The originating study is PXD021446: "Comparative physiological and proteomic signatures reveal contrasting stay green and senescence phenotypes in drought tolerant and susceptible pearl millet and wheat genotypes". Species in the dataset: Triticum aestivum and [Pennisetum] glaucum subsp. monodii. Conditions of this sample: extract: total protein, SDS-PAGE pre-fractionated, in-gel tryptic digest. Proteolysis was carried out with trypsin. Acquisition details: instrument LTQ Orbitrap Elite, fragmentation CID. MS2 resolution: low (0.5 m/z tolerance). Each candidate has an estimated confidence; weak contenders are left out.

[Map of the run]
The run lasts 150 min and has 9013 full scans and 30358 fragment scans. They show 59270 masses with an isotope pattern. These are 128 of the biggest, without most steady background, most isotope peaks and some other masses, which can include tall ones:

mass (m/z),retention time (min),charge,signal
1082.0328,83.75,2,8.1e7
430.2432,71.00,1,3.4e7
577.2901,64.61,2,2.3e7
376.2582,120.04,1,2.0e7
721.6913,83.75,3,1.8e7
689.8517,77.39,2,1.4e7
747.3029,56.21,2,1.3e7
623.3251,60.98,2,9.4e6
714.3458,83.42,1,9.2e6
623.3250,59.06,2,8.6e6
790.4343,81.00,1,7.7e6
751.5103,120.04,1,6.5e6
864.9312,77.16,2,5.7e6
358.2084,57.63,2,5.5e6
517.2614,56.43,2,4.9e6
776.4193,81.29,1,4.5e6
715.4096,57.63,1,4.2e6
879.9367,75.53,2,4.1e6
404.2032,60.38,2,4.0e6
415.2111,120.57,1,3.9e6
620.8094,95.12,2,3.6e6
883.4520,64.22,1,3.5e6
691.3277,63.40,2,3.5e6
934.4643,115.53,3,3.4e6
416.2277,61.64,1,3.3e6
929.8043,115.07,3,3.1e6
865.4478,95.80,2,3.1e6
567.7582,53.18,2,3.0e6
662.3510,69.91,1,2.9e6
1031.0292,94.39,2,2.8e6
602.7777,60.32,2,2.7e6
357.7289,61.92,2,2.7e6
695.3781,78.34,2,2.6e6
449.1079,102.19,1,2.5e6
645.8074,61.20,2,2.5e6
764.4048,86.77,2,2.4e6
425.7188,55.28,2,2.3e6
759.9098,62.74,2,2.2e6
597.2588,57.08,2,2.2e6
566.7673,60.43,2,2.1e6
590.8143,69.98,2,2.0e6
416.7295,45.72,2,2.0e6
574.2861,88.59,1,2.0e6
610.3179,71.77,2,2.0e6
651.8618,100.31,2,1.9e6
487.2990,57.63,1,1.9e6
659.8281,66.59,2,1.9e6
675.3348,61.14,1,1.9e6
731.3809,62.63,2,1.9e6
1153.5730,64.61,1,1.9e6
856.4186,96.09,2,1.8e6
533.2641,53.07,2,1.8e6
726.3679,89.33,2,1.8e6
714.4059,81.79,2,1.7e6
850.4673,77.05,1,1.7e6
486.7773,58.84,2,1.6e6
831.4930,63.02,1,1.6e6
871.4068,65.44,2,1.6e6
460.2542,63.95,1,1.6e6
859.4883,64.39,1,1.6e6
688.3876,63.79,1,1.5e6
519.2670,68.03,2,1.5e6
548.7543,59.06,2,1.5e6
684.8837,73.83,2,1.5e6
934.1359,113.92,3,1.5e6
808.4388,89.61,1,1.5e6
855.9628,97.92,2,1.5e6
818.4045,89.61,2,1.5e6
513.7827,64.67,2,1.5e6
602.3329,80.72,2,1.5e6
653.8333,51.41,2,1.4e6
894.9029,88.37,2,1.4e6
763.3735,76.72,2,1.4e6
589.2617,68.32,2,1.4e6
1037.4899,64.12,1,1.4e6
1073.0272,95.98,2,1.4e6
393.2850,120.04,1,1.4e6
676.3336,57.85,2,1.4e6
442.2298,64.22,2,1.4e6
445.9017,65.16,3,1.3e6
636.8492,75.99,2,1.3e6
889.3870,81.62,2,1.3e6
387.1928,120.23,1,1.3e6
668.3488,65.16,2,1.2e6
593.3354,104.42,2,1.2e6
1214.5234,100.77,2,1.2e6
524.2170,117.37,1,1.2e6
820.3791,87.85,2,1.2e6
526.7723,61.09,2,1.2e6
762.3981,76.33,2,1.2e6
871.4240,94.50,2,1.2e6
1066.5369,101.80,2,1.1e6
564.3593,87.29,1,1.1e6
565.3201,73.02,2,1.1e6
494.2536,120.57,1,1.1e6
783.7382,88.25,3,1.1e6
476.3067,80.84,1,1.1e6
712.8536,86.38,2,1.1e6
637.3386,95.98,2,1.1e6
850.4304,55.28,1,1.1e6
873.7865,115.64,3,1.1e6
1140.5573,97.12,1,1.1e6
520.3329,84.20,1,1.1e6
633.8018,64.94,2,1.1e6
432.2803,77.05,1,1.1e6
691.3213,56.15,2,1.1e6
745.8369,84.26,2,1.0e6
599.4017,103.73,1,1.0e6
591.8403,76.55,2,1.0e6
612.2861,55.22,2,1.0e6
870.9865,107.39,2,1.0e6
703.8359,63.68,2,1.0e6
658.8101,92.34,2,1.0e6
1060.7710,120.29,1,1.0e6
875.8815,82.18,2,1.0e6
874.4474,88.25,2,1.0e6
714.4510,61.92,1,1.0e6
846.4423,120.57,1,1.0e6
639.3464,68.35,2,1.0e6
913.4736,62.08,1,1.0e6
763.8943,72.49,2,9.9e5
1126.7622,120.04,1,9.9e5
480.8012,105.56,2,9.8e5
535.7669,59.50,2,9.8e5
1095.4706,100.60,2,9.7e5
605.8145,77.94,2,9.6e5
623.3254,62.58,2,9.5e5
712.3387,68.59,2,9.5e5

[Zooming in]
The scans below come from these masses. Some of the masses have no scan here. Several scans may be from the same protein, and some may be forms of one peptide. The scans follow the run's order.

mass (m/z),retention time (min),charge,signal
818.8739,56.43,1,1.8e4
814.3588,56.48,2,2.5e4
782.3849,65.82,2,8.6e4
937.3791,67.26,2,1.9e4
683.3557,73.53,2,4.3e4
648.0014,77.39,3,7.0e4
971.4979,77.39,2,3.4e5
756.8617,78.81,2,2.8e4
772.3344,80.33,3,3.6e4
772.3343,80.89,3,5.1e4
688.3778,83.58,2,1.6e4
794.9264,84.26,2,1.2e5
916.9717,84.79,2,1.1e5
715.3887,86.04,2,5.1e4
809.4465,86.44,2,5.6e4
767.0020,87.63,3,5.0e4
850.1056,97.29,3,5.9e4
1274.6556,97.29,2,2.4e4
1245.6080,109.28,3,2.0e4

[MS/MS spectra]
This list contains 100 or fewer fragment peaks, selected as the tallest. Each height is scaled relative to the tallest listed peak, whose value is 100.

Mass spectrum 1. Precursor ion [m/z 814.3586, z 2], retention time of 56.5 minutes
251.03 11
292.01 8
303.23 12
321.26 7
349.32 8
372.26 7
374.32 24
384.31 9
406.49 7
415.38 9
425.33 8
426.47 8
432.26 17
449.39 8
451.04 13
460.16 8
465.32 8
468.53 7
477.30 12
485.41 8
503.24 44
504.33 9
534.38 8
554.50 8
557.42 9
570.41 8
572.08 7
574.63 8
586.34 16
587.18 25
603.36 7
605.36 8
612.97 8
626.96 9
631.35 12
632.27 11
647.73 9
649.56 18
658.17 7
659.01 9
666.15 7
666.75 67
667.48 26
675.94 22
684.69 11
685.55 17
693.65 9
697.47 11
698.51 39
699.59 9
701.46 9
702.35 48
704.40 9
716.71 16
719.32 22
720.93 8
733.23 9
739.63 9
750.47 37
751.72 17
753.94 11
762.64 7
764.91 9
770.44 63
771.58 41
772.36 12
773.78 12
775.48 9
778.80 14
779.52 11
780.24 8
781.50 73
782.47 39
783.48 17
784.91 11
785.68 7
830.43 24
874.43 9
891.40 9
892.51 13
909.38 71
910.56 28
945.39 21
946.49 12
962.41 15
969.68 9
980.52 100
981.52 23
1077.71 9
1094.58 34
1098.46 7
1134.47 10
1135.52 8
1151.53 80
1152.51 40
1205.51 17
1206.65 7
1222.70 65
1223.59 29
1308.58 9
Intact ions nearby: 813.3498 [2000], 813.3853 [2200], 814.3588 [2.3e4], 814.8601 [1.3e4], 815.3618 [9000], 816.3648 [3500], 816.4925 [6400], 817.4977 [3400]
Peaks accounted for: y3+ +GAR at 303.23; y4+ +A at 374.32; y5+ +E at 503.24; y6+ +Y at 666.15; y7+ +D at 781.50; y8+ +Q at 909.38; y9+ +A at 980.52; y10+ +N at 1094.58; y11+ +G at 1151.53; y12+ +A at 1222.70; y13++ +Q at 675.94; b4+ at 406.49; b5+ +A at 477.30; b6+ +G at 534.38; b8+ +NA at 719.32; b10+ +QD at 962.41; y5-H2O+ at 485.41; b5-NH3+ at 460.16; b7-NH3+ at 631.35; b8-H2O+ at 701.46; b8-NH3+ at 702.35; b9-NH3+ at 830.43; b10-NH3+ at 945.39; b13-NH3+ at 1308.58; a5+ at 449.39; y5+ isotope at 504.33; y7+ isotope at 782.47; y8+ isotope at 910.56; b10-NH3+ isotope at 946.49; y9+ isotope at 981.52; y11+ isotope at 1152.51; y12+ isotope at 1223.59
Assignment: GGYQAGNAQDYEAGAR (very high)
Source protein: 60S ribosomal protein L18a-like protein (LOC123060927, A0A3B6EDT9, Triticum aestivum)

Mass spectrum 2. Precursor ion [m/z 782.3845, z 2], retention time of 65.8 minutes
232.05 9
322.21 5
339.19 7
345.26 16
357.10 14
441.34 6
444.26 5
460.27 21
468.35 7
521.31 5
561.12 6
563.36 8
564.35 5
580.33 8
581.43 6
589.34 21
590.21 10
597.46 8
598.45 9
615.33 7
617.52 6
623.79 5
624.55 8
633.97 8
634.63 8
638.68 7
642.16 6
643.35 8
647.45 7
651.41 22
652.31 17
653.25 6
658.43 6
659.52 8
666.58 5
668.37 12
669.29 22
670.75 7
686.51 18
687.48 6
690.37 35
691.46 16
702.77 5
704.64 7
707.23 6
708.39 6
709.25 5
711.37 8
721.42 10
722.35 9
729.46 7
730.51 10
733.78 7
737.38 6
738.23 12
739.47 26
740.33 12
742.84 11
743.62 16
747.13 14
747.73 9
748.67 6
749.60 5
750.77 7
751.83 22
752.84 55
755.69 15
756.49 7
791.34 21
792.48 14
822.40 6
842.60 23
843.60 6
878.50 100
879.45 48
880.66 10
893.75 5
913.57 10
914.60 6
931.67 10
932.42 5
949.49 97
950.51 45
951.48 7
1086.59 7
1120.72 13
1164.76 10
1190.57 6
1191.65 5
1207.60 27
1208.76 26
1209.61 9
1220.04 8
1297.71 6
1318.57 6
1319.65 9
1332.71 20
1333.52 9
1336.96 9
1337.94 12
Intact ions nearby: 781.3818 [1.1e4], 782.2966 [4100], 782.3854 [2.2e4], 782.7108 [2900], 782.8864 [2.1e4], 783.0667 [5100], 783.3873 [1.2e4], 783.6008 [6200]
Peaks accounted for: y2+ +GR at 232.05; y3+ +I at 345.26; y4+ +D at 460.27; y5+ +E at 589.34; y6+ +T at 690.37; y7+ +T at 791.34; y8+ +S at 878.50; y9+ +A at 949.49; y10+ +K[Carbamyl] at 1120.72; y11+ +S at 1207.60; b3+ +NLE at 357.10; b4+ +S at 444.26; b5+ +K[Carbamyl] at 615.33; b12+ at 1332.71; y11-NH3+ at 1190.57; y12-H2O+ at 1318.57; y12-NH3+ at 1319.65; b3-H2O+ at 339.19; b5-H2O+ at 597.46; b5-NH3+ at 598.45; b6-H2O+ at 668.37; b6-NH3+ at 669.29; b10-H2O+ at 1086.59; a6+ at 658.43; b6+ or b13-H2O++ at 686.51; y5+ isotope at 590.21; y6+ isotope at 691.46; y7+ isotope at 792.48; y8+ isotope at 879.45; y9+ isotope at 950.51; y11+ isotope at 1208.76; b12+ isotope at 1333.52
Assignment: NLESK[Carbamyl]ASTTEDIGR (high)
Source protein: Uncharacterized protein (LOC123077432, A0A3B6GPC9, Triticum aestivum)

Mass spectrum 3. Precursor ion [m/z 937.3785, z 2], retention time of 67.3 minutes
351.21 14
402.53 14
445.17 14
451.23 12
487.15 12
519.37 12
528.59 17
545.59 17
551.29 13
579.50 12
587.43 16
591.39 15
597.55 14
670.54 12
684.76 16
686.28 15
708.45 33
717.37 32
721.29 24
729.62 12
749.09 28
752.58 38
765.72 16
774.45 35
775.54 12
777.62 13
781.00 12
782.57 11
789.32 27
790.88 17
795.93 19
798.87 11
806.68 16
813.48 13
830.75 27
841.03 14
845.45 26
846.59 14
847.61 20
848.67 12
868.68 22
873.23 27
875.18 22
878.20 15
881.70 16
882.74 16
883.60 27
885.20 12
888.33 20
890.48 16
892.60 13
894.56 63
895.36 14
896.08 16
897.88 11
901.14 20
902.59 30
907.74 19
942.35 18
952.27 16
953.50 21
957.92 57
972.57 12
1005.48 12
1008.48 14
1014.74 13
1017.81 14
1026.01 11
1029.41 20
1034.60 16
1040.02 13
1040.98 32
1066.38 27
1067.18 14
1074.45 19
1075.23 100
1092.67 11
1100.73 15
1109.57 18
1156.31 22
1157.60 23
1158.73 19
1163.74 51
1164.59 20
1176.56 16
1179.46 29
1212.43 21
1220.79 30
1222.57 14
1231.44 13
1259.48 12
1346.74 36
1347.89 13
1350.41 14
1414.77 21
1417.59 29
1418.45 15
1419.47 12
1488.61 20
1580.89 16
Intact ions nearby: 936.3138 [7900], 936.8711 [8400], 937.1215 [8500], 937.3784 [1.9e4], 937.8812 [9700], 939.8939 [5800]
Peaks accounted for: y6+ at 717.37; y7+ +G at 774.45; y8+ +A at 845.45; y9+ +G at 902.59; y14+ at 1259.48; y15+ +S at 1346.74; y16+ +A at 1417.59; y17+ +A at 1488.61; b6+ at 528.59; b9+ +SGG at 729.62; b12+ +GDA at 972.57; b13+ +G at 1029.41; b14+ +A at 1100.73; b15+ +G at 1157.60; b7-H2O+ at 597.55; b11-H2O+ at 883.60; a7+ at 587.43; y7+ isotope at 775.54; y8+ isotope at 846.59; b15+ isotope at 1158.73; y15+ isotope at 1347.89; y16+ isotope at 1418.45
Assignment: NLSAAASGGGDAGAGSYGDEM[Oxidation] (high)
Source protein: SHSP domain-containing protein (CFC21_053748, A0A9R1GCJ7, Triticum aestivum)

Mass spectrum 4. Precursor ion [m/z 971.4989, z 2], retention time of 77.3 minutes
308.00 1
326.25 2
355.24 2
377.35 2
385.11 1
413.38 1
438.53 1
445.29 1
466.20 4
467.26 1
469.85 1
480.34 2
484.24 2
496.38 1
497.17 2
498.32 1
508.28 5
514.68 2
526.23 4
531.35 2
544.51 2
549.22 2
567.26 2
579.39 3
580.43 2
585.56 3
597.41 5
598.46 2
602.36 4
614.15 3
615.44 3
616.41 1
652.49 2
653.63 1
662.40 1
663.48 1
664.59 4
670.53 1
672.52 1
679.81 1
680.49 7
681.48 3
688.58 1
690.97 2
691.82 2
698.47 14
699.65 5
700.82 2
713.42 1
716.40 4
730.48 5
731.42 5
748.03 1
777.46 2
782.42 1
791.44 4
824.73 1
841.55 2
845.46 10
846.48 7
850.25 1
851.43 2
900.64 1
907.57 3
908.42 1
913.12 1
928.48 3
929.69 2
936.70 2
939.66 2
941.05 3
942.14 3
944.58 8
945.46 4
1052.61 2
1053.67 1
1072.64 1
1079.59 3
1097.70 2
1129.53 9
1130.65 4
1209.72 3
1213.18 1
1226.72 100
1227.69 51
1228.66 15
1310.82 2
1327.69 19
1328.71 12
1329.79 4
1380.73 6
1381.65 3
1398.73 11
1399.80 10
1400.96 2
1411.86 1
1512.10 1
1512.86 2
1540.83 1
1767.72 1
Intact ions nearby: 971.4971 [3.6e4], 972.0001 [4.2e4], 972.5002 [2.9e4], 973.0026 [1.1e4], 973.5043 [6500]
Peaks accounted for: y4+ at 531.35; y5+ +A at 602.36; y6+ +Q at 730.48; y7+ +D at 845.46; y8+ +V at 944.58; y10+ +GQ at 1129.53; y11+ +P at 1226.72; y12+ +T at 1327.69; y12++ at 664.59; y13+ +A at 1398.73; b6+ at 615.44; b7+ +T at 716.40; y11-NH3+ at 1209.72; y13-H2O+ at 1380.73; b5-H2O+ at 526.23; b6-H2O+ at 597.41; b7-H2O+ at 698.47; b11-H2O+ at 1079.59; b6-H2O+ isotope at 598.46; b6+ isotope at 616.41; b7-H2O+ isotope at 699.65; y8+ isotope at 945.46; y10+ isotope at 1130.65; y11+ isotope at 1227.69; y12+ isotope at 1328.71; y13+ isotope at 1399.80
Assignment: ELTSLATPGQVDQAQLDR (very high)
Source protein: Uncharacterized protein (LOC123077432, A0A3B6GPC9, Triticum aestivum)

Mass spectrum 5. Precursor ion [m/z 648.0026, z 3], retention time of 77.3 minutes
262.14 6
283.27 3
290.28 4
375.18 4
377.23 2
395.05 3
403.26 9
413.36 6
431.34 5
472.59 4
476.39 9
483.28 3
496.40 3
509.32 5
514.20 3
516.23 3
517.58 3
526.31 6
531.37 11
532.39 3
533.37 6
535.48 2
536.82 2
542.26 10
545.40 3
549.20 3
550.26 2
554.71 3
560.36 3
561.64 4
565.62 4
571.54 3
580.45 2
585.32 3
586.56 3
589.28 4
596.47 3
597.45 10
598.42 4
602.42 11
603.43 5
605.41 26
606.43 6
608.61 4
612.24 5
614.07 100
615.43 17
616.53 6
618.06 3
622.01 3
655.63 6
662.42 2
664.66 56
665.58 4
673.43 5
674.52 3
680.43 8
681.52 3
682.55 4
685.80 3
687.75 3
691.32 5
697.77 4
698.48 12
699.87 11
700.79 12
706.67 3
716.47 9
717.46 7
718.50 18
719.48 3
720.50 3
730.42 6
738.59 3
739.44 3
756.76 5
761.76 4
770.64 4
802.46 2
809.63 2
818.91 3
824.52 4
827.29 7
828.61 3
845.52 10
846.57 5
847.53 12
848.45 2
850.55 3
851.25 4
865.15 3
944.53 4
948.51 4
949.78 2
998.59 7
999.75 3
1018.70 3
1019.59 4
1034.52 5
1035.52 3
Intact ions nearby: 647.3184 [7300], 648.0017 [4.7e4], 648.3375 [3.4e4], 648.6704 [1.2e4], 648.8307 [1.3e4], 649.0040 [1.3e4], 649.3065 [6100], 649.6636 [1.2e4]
Same neutral mass as scan 4, in a different charge state and at about the same time. Recurring here: scan 4's b6+, b7+, y4+, y5+, y6+, y7+, y8+ and y12++.
Peaks accounted for: y2+ +DR at 290.28; y3+ +L at 403.26; y4+ +Q at 531.37; y5+ +A at 602.42; y6+ +Q at 730.42; y7+ +D at 845.52; y8+ +V at 944.53; y11++ +PGQ at 614.07; y12++ +T at 664.66; y13++ +A at 699.87; b4+ at 431.34; b6+ +LA at 615.43; b7+ +T at 716.47; b10+ +PGQ at 998.59; b6-H2O+ at 597.45; b7-H2O+ at 698.48; y4+ isotope at 532.39; b6-H2O+ isotope at 598.42; y5+ isotope at 603.43; b6+ isotope at 616.53; y7+ isotope at 846.57; b10+ isotope at 999.75
Assignment: ELTSLATPGQVDQAQLDR (very high)
Source protein: Uncharacterized protein (LOC123077432, A0A3B6GPC9, Triticum aestivum)

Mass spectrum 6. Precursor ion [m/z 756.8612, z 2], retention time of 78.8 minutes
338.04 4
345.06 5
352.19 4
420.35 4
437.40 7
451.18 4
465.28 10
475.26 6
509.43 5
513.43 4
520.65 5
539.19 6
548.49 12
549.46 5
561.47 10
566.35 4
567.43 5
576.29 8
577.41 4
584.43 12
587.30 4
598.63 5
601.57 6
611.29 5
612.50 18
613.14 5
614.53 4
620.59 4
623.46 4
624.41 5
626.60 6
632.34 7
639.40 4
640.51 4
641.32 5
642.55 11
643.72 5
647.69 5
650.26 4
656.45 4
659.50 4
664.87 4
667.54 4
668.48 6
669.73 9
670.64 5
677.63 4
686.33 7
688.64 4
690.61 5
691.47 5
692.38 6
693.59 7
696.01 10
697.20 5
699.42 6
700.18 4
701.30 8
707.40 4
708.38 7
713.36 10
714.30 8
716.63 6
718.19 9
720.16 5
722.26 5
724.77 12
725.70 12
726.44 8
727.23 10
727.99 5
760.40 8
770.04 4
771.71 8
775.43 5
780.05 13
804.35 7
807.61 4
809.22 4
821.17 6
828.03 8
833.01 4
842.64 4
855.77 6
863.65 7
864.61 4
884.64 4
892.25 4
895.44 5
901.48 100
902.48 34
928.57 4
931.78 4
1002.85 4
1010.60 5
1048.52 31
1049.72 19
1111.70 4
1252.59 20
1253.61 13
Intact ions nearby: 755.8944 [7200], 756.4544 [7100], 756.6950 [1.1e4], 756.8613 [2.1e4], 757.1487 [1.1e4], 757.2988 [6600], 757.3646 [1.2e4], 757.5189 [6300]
Peaks accounted for: y5+ at 561.47; y7+ +NE at 804.35; y8+ +P at 901.48; y9+ +F at 1048.52; y11+ +GF at 1252.59; b4+ at 465.28; b5+ +F at 612.50; a5+ at 584.43; y8+ isotope at 902.48; y11+ isotope at 1253.61
Assignment: LM[Oxidation]GFFPNESEVAR (very high)
Source protein: NADH-ubiquinone oxidoreductase 21kDa subunit N-terminal domain-containing protein (CFC21_082143, A0A9R1L4Q6, Triticum aestivum)

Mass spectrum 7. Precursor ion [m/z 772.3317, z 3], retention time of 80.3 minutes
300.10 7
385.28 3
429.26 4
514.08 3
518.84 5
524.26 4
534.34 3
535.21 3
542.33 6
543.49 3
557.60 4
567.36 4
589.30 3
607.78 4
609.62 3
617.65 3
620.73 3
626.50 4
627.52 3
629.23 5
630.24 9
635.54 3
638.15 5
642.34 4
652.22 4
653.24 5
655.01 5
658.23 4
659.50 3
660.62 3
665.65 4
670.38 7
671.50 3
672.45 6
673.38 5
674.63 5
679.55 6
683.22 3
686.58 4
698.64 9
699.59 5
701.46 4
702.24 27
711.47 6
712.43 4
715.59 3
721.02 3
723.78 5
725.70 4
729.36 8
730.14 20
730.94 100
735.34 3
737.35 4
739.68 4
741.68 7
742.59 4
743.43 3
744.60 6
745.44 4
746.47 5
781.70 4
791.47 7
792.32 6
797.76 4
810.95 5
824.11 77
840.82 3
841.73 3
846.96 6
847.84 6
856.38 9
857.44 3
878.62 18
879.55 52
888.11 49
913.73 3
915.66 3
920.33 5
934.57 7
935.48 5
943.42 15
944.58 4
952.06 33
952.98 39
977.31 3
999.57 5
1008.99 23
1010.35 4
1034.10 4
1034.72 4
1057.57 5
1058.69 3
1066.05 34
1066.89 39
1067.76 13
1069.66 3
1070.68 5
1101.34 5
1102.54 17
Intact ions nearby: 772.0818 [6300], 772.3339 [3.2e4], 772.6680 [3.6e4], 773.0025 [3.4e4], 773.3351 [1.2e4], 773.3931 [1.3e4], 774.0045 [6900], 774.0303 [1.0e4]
Peaks accounted for: y4+ at 630.24; y8+ at 1010.35; y12++ at 702.24; y13++ +G at 730.14; y16++ +EQW at 952.06; y18++ +DL at 1066.05; b3+ +IAD at 300.10; b6+ +LEQ at 670.38; b7+ +W at 856.38; b5-H2O+ at 524.26; b6+ isotope at 671.50; b7+ isotope at 857.44
Assignment: IADLEQWGGMM[Oxidation]GAGHDYYER (moderate); else IADLEQWGGM[Oxidation]MGAGHDYYER (very low)
Same sequence; the site is what is uncertain.
Source protein: PLAT domain-containing protein (CFC21_017779, A0A9R1J374, Triticum aestivum)

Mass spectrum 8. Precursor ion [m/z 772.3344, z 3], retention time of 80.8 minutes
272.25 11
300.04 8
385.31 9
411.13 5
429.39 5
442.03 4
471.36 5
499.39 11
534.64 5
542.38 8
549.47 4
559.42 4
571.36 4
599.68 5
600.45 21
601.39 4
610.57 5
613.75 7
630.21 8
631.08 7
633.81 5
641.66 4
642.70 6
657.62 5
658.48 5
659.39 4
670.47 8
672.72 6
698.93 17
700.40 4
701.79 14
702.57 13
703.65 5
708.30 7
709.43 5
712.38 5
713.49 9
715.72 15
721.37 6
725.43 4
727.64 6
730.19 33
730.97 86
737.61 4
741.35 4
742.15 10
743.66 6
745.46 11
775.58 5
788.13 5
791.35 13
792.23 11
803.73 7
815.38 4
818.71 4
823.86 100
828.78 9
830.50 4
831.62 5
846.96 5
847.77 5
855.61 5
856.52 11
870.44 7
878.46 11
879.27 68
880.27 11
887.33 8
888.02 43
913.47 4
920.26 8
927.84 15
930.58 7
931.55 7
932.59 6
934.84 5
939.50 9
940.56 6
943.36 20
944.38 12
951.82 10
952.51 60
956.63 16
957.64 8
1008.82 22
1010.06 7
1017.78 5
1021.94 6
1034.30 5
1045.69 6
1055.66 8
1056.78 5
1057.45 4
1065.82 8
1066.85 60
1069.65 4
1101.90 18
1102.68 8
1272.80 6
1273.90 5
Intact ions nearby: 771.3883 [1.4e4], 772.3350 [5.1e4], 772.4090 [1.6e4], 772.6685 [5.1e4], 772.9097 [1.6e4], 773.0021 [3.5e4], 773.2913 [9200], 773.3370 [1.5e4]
Peaks accounted for: y4+ at 630.21; y5+ +D at 745.46; y7+ +GH at 939.50; y12++ at 701.79; y13++ +G at 730.19; y15++ +QW at 887.33; y16++ +E at 951.82; y17++ +L at 1008.82; y18++ +D at 1065.82; y19++ +A at 1101.90; b3+ +IAD at 300.04; b5+ +LE at 542.38; b6+ +Q at 670.47; b7+ +W at 856.52; b8+ +G at 913.47; y15-H2O++ at 878.46; a3+ at 272.25; a4+ at 385.31; y7+ isotope at 940.56
Assignment: IADLEQWGGM[Oxidation]MGAGHDYYER (high); else IADLEQWGGMM[Oxidation]GAGHDYYER (very low)
Same sequence; the site is what is uncertain.
Source protein: PLAT domain-containing protein (CFC21_017779, A0A9R1J374, Triticum aestivum)

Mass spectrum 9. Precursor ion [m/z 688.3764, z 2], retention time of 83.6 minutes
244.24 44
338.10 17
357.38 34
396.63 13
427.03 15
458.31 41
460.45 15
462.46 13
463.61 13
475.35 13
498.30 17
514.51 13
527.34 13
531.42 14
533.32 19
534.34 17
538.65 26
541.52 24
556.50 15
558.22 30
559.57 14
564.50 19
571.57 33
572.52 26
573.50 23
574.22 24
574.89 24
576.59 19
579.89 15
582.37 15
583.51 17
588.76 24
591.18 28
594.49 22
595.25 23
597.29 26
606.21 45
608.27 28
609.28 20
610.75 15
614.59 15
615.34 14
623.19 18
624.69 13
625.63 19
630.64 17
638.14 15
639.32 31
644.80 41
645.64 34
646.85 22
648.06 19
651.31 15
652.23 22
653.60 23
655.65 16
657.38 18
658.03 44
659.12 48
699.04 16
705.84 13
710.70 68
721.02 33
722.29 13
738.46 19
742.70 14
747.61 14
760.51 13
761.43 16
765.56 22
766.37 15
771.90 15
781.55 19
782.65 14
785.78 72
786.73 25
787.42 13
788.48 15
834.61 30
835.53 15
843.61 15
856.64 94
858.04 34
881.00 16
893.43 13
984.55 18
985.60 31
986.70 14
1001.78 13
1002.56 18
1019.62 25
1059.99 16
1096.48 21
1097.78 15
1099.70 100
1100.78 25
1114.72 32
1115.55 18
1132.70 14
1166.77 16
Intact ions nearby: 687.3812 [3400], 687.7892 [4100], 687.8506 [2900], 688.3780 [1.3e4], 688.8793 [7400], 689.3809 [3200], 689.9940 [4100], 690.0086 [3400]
Peaks accounted for: y2+ +PK at 244.24; y3+ +L at 357.38; y4+ +T at 458.31; y5+ +I at 571.57; y7+ +LT at 785.78; y8+ +A at 856.64; y9+ +E at 985.60; y10+ +N at 1099.70; b5+ at 591.18; b9+ at 1019.62; b10+ +L at 1132.70; b5-NH3+ at 574.22; b7-H2O+ at 787.42; b7-NH3+ at 788.48; b9-NH3+ at 1002.56; b10-H2O+ at 1114.72; y7+ isotope at 786.73; y9+ isotope at 986.70; y10+ isotope at 1100.78; b10-H2O+ isotope at 1115.55
Assignment: FENEALTITLPK (very high)
Source protein: SHSP domain-containing protein (CFC21_053748, A0A9R1GCJ7, Triticum aestivum)

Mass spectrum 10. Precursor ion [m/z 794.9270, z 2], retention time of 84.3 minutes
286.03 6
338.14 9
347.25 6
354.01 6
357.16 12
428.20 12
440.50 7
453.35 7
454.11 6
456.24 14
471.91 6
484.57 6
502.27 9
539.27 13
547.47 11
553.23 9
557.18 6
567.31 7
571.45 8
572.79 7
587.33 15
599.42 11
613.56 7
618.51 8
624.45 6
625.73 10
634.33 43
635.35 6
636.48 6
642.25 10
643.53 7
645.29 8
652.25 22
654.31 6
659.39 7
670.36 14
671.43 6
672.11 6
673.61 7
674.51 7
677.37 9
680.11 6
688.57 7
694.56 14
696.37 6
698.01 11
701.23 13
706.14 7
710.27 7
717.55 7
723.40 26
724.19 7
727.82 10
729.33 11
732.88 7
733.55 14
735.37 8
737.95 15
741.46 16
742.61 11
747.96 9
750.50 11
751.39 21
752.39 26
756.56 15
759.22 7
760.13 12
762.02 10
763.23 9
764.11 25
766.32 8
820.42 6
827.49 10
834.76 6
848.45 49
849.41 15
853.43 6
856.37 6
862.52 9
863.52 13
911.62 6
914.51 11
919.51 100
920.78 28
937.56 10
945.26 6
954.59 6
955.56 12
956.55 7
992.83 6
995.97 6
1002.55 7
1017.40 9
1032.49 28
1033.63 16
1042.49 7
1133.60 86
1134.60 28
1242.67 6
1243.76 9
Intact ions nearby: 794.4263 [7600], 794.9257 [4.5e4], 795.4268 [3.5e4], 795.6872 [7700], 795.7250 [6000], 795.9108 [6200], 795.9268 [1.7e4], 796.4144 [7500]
Peaks accounted for: y3+ +AEK at 347.25; y6+ +STV at 634.33; y7+ +V at 733.55; y8+ +D at 848.45; y9+ +A at 919.51; y10+ +L at 1032.49; y11+ +T at 1133.60; y11++ at 567.31; b5+ at 456.24; b7+ +TL at 670.36; b8+ +A at 741.46; b9+ +D at 856.37; b10+ +V at 955.56; b11+ +S at 1042.49; b13+ +TV at 1242.67; b6-H2O+ at 539.27; b8-H2O+ at 723.40; b10-H2O+ at 937.56; a5+ or y4-H2O+ at 428.20; y6+ isotope at 635.35; b7+ isotope at 671.43; y8+ isotope at 849.41; b10+ isotope at 956.55; y10+ isotope at 1033.63; y11+ isotope at 1134.60
Assignment: AVDGITLADVSTVAEK (very high)
Source protein: Uncharacterized protein (LOC123077432, A0A3B6GPC9, Triticum aestivum)

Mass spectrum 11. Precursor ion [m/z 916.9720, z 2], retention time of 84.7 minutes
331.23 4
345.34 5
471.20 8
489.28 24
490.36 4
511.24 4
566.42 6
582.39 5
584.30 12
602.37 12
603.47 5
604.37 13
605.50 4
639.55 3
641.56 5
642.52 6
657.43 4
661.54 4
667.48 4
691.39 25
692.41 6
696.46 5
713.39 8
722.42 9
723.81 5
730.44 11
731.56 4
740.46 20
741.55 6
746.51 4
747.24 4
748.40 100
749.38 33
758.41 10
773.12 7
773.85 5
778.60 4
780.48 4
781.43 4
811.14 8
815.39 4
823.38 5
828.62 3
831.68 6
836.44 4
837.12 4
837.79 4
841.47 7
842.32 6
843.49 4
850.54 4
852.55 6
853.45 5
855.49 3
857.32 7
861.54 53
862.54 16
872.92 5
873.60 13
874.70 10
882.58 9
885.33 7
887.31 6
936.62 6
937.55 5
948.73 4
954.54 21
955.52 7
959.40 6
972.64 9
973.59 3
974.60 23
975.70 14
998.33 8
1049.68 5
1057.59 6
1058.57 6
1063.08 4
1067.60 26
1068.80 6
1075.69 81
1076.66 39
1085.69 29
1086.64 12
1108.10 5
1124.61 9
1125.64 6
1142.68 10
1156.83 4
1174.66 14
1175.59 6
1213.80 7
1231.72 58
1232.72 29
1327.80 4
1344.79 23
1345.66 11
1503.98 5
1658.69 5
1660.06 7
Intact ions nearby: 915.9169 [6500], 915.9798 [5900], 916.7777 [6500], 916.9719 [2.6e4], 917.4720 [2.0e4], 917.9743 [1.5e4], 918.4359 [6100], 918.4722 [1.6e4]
Peaks accounted for: y6+ at 604.37; y7+ +S at 691.39; y8+ +G at 748.40; y9+ +L at 861.54; y10+ +L at 974.60; y11+ +T at 1075.69; y12+ +V at 1174.66; y13+ +G at 1231.72; y14+ +I at 1344.79; b7+ at 602.37; b9+ +GV at 758.41; b11+ +TL at 972.64; b12+ +L at 1085.69; b13+ +G at 1142.68; y13-H2O+ at 1213.80; y14-NH3+ at 1327.80; b6-H2O+ at 471.20; b7-H2O+ at 584.30; b9-H2O+ at 740.46; b10-H2O+ at 841.47; b11-H2O+ at 954.54; b12-H2O+ at 1067.60; b13-H2O+ at 1124.61; b6+ or y5+ at 489.28; a9+ or y8-H2O+ at 730.44; b7+ isotope at 603.47; y6+ isotope at 605.50; y7+ isotope at 692.41; b9-H2O+ isotope at 741.55; y8+ isotope at 749.38; y9+ isotope at 862.54; b11-H2O+ isotope at 955.52; b11+ isotope at 973.59; y10+ isotope at 975.70; y11+ isotope at 1076.66; b12+ isotope at 1086.64; b13-H2O+ isotope at 1125.64; y12+ isotope at 1175.59; y13+ isotope at 1232.72; y14+ isotope at 1345.66
Assignment: GGTDSAIGVTLLGSDGTGVR (very high)
Source protein: PLAT domain-containing protein (CFC21_017779, A0A9R1J374, Triticum aestivum)

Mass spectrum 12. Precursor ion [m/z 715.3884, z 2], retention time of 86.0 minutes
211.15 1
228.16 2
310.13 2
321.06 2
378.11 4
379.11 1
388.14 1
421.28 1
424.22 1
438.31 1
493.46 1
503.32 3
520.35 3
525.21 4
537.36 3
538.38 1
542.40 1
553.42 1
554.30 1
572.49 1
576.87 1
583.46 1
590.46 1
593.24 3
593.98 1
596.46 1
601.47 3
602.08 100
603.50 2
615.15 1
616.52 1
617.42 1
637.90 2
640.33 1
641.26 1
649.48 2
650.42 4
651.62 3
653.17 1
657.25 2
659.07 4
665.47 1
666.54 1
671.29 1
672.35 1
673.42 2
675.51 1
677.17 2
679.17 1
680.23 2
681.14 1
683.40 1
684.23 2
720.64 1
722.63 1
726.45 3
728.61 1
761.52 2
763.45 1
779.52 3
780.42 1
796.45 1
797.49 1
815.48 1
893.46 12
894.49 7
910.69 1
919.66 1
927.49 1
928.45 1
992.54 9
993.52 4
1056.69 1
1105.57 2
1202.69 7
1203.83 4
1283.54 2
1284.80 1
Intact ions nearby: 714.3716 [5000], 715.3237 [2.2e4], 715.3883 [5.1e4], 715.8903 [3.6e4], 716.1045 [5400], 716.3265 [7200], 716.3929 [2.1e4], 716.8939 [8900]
Peaks accounted for: y4+ at 503.32; y5+ +F at 650.42; y6+ +E at 779.52; y7+ +N at 893.46; y8+ +V at 992.54; y10+ +PL at 1202.69; y10++ at 602.08; y11++ +N at 659.07; b5+ at 537.36; b5-NH3+ at 520.35; b5+ isotope at 538.38; y7+ isotope at 894.49; y8+ isotope at 993.52; y10+ isotope at 1203.83
Assignment: LNPLVNEFDQIK (very high)
Source protein: Uncharacterized protein (LOC123077432, A0A3B6GPC9, Triticum aestivum)

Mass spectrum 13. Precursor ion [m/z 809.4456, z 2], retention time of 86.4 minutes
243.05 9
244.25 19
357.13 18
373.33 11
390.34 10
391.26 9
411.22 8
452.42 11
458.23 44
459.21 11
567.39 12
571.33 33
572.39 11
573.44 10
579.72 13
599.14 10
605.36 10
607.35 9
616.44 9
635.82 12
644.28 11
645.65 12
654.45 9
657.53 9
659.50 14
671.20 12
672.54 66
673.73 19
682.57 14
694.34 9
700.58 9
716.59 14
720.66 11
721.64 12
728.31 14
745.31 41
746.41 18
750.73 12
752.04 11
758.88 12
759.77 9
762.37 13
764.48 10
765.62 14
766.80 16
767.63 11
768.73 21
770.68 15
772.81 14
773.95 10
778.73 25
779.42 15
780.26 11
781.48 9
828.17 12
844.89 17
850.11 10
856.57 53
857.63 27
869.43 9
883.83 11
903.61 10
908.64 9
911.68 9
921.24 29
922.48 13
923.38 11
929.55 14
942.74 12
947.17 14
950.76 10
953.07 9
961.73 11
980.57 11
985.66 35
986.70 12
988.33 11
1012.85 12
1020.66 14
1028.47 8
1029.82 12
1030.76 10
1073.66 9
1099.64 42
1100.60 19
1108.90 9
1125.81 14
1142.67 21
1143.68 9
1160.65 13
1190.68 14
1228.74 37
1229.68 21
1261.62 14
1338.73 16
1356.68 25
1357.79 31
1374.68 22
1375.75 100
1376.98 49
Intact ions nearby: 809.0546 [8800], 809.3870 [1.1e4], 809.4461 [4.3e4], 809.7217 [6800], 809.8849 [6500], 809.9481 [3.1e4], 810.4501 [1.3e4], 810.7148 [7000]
Compared with scan 9, this peptide measures about 242.14 Da heavier. Recurring here: scan 9's y2+, y3+, y4+, y5+, y8+, y9+ and y10+. Moved by the same mass: that scan's b9+ to 1261.62 (b11+ here), b10+ to 1374.68 (b12+ here).
Peaks accounted for: y2+ +PK at 244.25; y3+ +L at 357.13; y4+ +T at 458.23; y5+ +I at 571.33; y6+ +T at 672.54; y8+ +AL at 856.57; y9+ +E at 985.66; y10+ +N at 1099.64; y11+ +E at 1228.74; y12+ +F at 1375.75; b2+ +AK[Carbamyl] at 243.05; b3+ +F at 390.34; b6+ +ENE at 762.37; b10+ at 1160.65; b11+ +T at 1261.62; b12+ +L at 1374.68; y6-H2O+ at 654.45; b3-NH3+ at 373.33; b6-NH3+ at 745.31; b10-H2O+ at 1142.67; b12-H2O+ at 1356.68; a5+ at 605.36; b12-NH3+ or y12-H2O+ at 1357.79; y4+ isotope at 459.21; y5+ isotope at 572.39; y6+ isotope at 673.73; b6-NH3+ isotope at 746.41; y8+ isotope at 857.63; y9+ isotope at 986.70; y10+ isotope at 1100.60; b10-H2O+ isotope at 1143.68; y11+ isotope at 1229.68
Assignment: AK[Carbamyl]FENEALTITLPK (high)
Source protein: SHSP domain-containing protein (CFC21_053748, A0A9R1GCJ7, Triticum aestivum)

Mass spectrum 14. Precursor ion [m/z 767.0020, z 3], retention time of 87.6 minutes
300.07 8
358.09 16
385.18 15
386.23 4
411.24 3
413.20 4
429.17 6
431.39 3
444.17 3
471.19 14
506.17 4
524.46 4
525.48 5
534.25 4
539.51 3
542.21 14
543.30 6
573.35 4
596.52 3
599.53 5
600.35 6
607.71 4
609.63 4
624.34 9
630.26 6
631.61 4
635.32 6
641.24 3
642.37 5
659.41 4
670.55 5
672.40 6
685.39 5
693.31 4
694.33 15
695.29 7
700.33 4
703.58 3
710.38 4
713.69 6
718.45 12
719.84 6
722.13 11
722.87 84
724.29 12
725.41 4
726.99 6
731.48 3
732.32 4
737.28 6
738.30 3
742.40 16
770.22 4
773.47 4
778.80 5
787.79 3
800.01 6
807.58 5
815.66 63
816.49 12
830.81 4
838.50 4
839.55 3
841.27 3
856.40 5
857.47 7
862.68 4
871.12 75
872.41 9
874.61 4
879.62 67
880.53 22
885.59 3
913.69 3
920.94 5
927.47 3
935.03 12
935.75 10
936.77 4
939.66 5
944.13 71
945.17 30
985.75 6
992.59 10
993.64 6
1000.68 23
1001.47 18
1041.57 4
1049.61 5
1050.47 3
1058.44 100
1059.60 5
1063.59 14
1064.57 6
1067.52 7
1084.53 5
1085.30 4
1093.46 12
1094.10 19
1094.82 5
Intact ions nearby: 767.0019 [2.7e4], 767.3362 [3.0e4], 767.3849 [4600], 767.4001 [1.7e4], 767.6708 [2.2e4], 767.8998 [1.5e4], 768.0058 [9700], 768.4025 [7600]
Against scan 8, this peptide measures about 16.00 Da lighter. Recurring here: scan 8's b3+, b5+, b7+ and y4+. Moved by the same mass, divided by the ion's charge: scan 8's y13++ to 722.13, y15++ to 879.62, y16++ to 944.13, y17++ to 1000.68, y19++ to 1093.46.
Peaks accounted for: y4+ at 630.26; y9+ at 1067.52; y13++ at 722.13; y14++ +W at 815.66; y15++ +Q at 879.62; y16++ +E at 944.13; y17++ +L at 1000.68; y19++ +AD at 1093.46; b3+ +IAD at 300.07; b4+ +L at 413.20; b5+ +E at 542.21; b7+ +QW at 856.40; y16-H2O++ at 935.03; a4+ at 385.18; b5+ isotope at 543.30
Assignment: IADLEQWGGMMGAGHDYYER (very high)
Source protein: PLAT domain-containing protein (CFC21_017779, A0A9R1J374, Triticum aestivum)

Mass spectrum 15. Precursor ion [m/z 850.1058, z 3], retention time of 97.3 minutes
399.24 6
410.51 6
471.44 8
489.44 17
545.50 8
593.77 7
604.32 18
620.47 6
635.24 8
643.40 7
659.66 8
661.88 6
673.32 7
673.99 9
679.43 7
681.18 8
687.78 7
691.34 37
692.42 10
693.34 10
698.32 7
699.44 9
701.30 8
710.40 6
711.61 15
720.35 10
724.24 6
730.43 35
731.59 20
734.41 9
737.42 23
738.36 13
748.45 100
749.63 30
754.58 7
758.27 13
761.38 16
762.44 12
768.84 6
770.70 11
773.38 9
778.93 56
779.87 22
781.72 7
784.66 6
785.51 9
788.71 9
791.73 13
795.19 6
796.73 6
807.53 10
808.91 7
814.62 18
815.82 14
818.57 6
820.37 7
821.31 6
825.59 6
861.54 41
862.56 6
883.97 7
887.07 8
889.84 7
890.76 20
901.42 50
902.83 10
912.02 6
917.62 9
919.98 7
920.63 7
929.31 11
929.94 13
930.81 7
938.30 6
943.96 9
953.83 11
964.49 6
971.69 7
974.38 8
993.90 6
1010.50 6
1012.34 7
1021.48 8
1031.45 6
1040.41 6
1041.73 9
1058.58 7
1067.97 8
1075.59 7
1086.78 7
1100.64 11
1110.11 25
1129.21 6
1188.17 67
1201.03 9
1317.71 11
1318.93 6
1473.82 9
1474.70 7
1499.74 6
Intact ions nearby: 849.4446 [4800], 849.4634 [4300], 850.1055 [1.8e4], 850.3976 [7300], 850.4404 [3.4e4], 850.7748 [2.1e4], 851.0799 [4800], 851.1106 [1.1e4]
Against scan 11, the neutral mass is about 715.37 Da heavier. Recurring here: scan 11's y6+, y7+, y8+, y9+ and y11+. Moved by the same mass: that scan's b7+ to 1317.71 (b13+ here), b9+ to 1473.82 (b15+ here).
Peaks accounted for: y5+ at 489.44; y6+ +D at 604.32; y7+ +S at 691.34; y8+ +G at 748.45; y9+ +L at 861.54; y11+ +TL at 1075.59; b5+ at 545.50; b7+ +K[Carbamyl]G at 773.38; b13+ at 1317.71; b15+ +GV at 1473.82; b15++ at 737.42; b18++ +TLL at 901.42; b19++ +G at 929.94; y5-H2O+ at 471.44; y11-NH3+ at 1058.58; b16-H2O++ at 778.93; b23-H2O++ at 1100.64; b6-NH3+ or y15-H2O++ at 699.44; y7+ isotope at 692.42; y8+ isotope at 749.63; y9+ isotope at 862.56; b15+ isotope at 1474.70
Assignment: TGSIWK[Carbamyl]GGTDSAIGVTLLGSDGTGVR (low); else [Carbamyl]-TGSIWKGGTDSAIGVTLLGSDGTGVR (very low)
Same sequence; the site is what is uncertain.
Source protein: PLAT domain-containing protein (CFC21_017779, A0A9R1J374, Triticum aestivum), if the peptide is right

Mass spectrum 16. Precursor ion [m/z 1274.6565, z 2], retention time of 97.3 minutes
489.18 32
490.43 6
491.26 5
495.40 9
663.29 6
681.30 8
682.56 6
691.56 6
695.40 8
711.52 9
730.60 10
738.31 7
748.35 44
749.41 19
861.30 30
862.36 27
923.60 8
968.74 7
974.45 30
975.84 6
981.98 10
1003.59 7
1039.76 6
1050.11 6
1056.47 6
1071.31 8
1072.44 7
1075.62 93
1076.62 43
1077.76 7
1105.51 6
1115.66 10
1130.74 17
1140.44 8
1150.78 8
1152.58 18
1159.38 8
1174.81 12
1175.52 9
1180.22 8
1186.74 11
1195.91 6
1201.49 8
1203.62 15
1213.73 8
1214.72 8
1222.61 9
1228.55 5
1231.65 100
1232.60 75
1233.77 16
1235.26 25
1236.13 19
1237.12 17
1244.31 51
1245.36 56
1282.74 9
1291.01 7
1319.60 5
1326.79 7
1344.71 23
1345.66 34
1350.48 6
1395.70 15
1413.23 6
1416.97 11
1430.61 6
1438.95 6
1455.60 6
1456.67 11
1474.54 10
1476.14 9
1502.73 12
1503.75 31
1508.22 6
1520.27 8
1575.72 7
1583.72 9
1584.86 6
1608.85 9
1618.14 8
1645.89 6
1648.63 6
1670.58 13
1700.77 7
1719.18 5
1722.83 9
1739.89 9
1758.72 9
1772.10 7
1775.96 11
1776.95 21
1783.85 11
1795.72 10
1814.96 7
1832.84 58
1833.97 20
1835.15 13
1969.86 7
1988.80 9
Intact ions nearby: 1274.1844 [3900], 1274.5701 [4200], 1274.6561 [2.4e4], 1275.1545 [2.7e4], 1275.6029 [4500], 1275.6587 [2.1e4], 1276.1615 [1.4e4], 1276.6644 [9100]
Against scan 11, the neutral mass is about 715.37 Da heavier. Recurring here: scan 11's y8+, y9+, y10+, y11+, y13+ and y14+.
Peaks accounted for: y5+ at 489.18; y8+ +GSD at 748.35; y9+ +L at 861.30; y10+ +L at 974.45; y11+ +T at 1075.62; y13+ +GV at 1231.65; y14+ +I at 1344.71; y16+ +SA at 1502.73; y19+ +GTD at 1775.96; y20+ +G at 1832.84; y23++ +IWK at 1130.74; y13-H2O+ at 1213.73; y14-H2O+ at 1326.79; y18-H2O+ at 1700.77; y20-H2O+ at 1814.96; b15-H2O+ at 1455.60; b15-NH3+ at 1456.67; b18-NH3+ at 1783.85; a11+ at 1105.51; y8+ isotope at 749.41; y11+ isotope at 1076.62; y13+ isotope at 1232.60; y20+ isotope at 1833.97
Assignment: [Carbamyl]-TGSIWKGGTDSAIGVTLLGSDGTGVR (moderate); else TGSIWK[Carbamyl]GGTDSAIGVTLLGSDGTGVR (very low)
Same sequence; the site is what is uncertain.
Source protein: PLAT domain-containing protein (CFC21_017779, A0A9R1J374, Triticum aestivum)

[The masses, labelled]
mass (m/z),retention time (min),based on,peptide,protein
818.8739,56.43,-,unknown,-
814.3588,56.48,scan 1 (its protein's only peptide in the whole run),GGYQAGNAQDYEAGAR,60S ribosomal protein L18a-like protein (A0A3B6EDT9) (rests on one peptide)
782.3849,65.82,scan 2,NLESK[Carbamyl]ASTTEDIGR,Uncharacterized protein (A0A3B6GPC9)
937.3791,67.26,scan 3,NLSAAASGGGDAGAGSYGDEM[Oxidation],SHSP domain-containing protein (A0A9R1GCJ7)
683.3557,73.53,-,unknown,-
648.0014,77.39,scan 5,ELTSLATPGQVDQAQLDR,Uncharacterized protein (A0A3B6GPC9)
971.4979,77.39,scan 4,ELTSLATPGQVDQAQLDR,Uncharacterized protein (A0A3B6GPC9)
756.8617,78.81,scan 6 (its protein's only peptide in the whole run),LM[Oxidation]GFFPNESEVAR,NADH-ubiquinone oxidoreductase 21kDa subunit N-terminal domain-containing protein (A0A9R1L4Q6) (rests on one peptide)
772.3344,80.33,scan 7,IADLEQWGGMM[Oxidation]GAGHDYYER (site uncertain),PLAT domain-containing protein (A0A9R1J374)
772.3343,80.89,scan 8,IADLEQWGGM[Oxidation]MGAGHDYYER (site uncertain),PLAT domain-containing protein (A0A9R1J374)
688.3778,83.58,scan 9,FENEALTITLPK,SHSP domain-containing protein (A0A9R1GCJ7)
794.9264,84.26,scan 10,AVDGITLADVSTVAEK,Uncharacterized protein (A0A3B6GPC9)
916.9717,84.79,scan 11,GGTDSAIGVTLLGSDGTGVR,PLAT domain-containing protein (A0A9R1J374)
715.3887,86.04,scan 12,LNPLVNEFDQIK,Uncharacterized protein (A0A3B6GPC9)
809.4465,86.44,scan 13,AK[Carbamyl]FENEALTITLPK,SHSP domain-containing protein (A0A9R1GCJ7)
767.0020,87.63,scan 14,IADLEQWGGMMGAGHDYYER,PLAT domain-containing protein (A0A9R1J374)
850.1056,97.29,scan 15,TGSIWK[Carbamyl]GGTDSAIGVTLLGSDGTGVR (uncertain),"PLAT domain-containing protein (A0A9R1J374), if the peptide is right"
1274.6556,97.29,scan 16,[Carbamyl]-TGSIWKGGTDSAIGVTLLGSDGTGVR (site uncertain),PLAT domain-containing protein (A0A9R1J374)
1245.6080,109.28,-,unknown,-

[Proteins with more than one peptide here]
- Scans 2, 4, 5, 10 and 12: 4 peptides of Uncharacterized protein (LOC123077432, A0A3B6GPC9, Triticum aestivum). These scans cover residues 405-416, 452-469, 481-494 and 511-526 of its 556 residues.
- Scans 3, 9 and 13: 3 peptides of SHSP domain-containing protein (CFC21_053748, A0A9R1GCJ7, Triticum aestivum). These scans cover residues 121-134 and 344-364 of its 364 residues.
- Scans 7, 8, 11, 14 and 16: 3 peptides of PLAT domain-containing protein (CFC21_017779, A0A9R1J374, Triticum aestivum). These scans cover residues 195-240 of its 333 residues. Scan 15 may belong here too.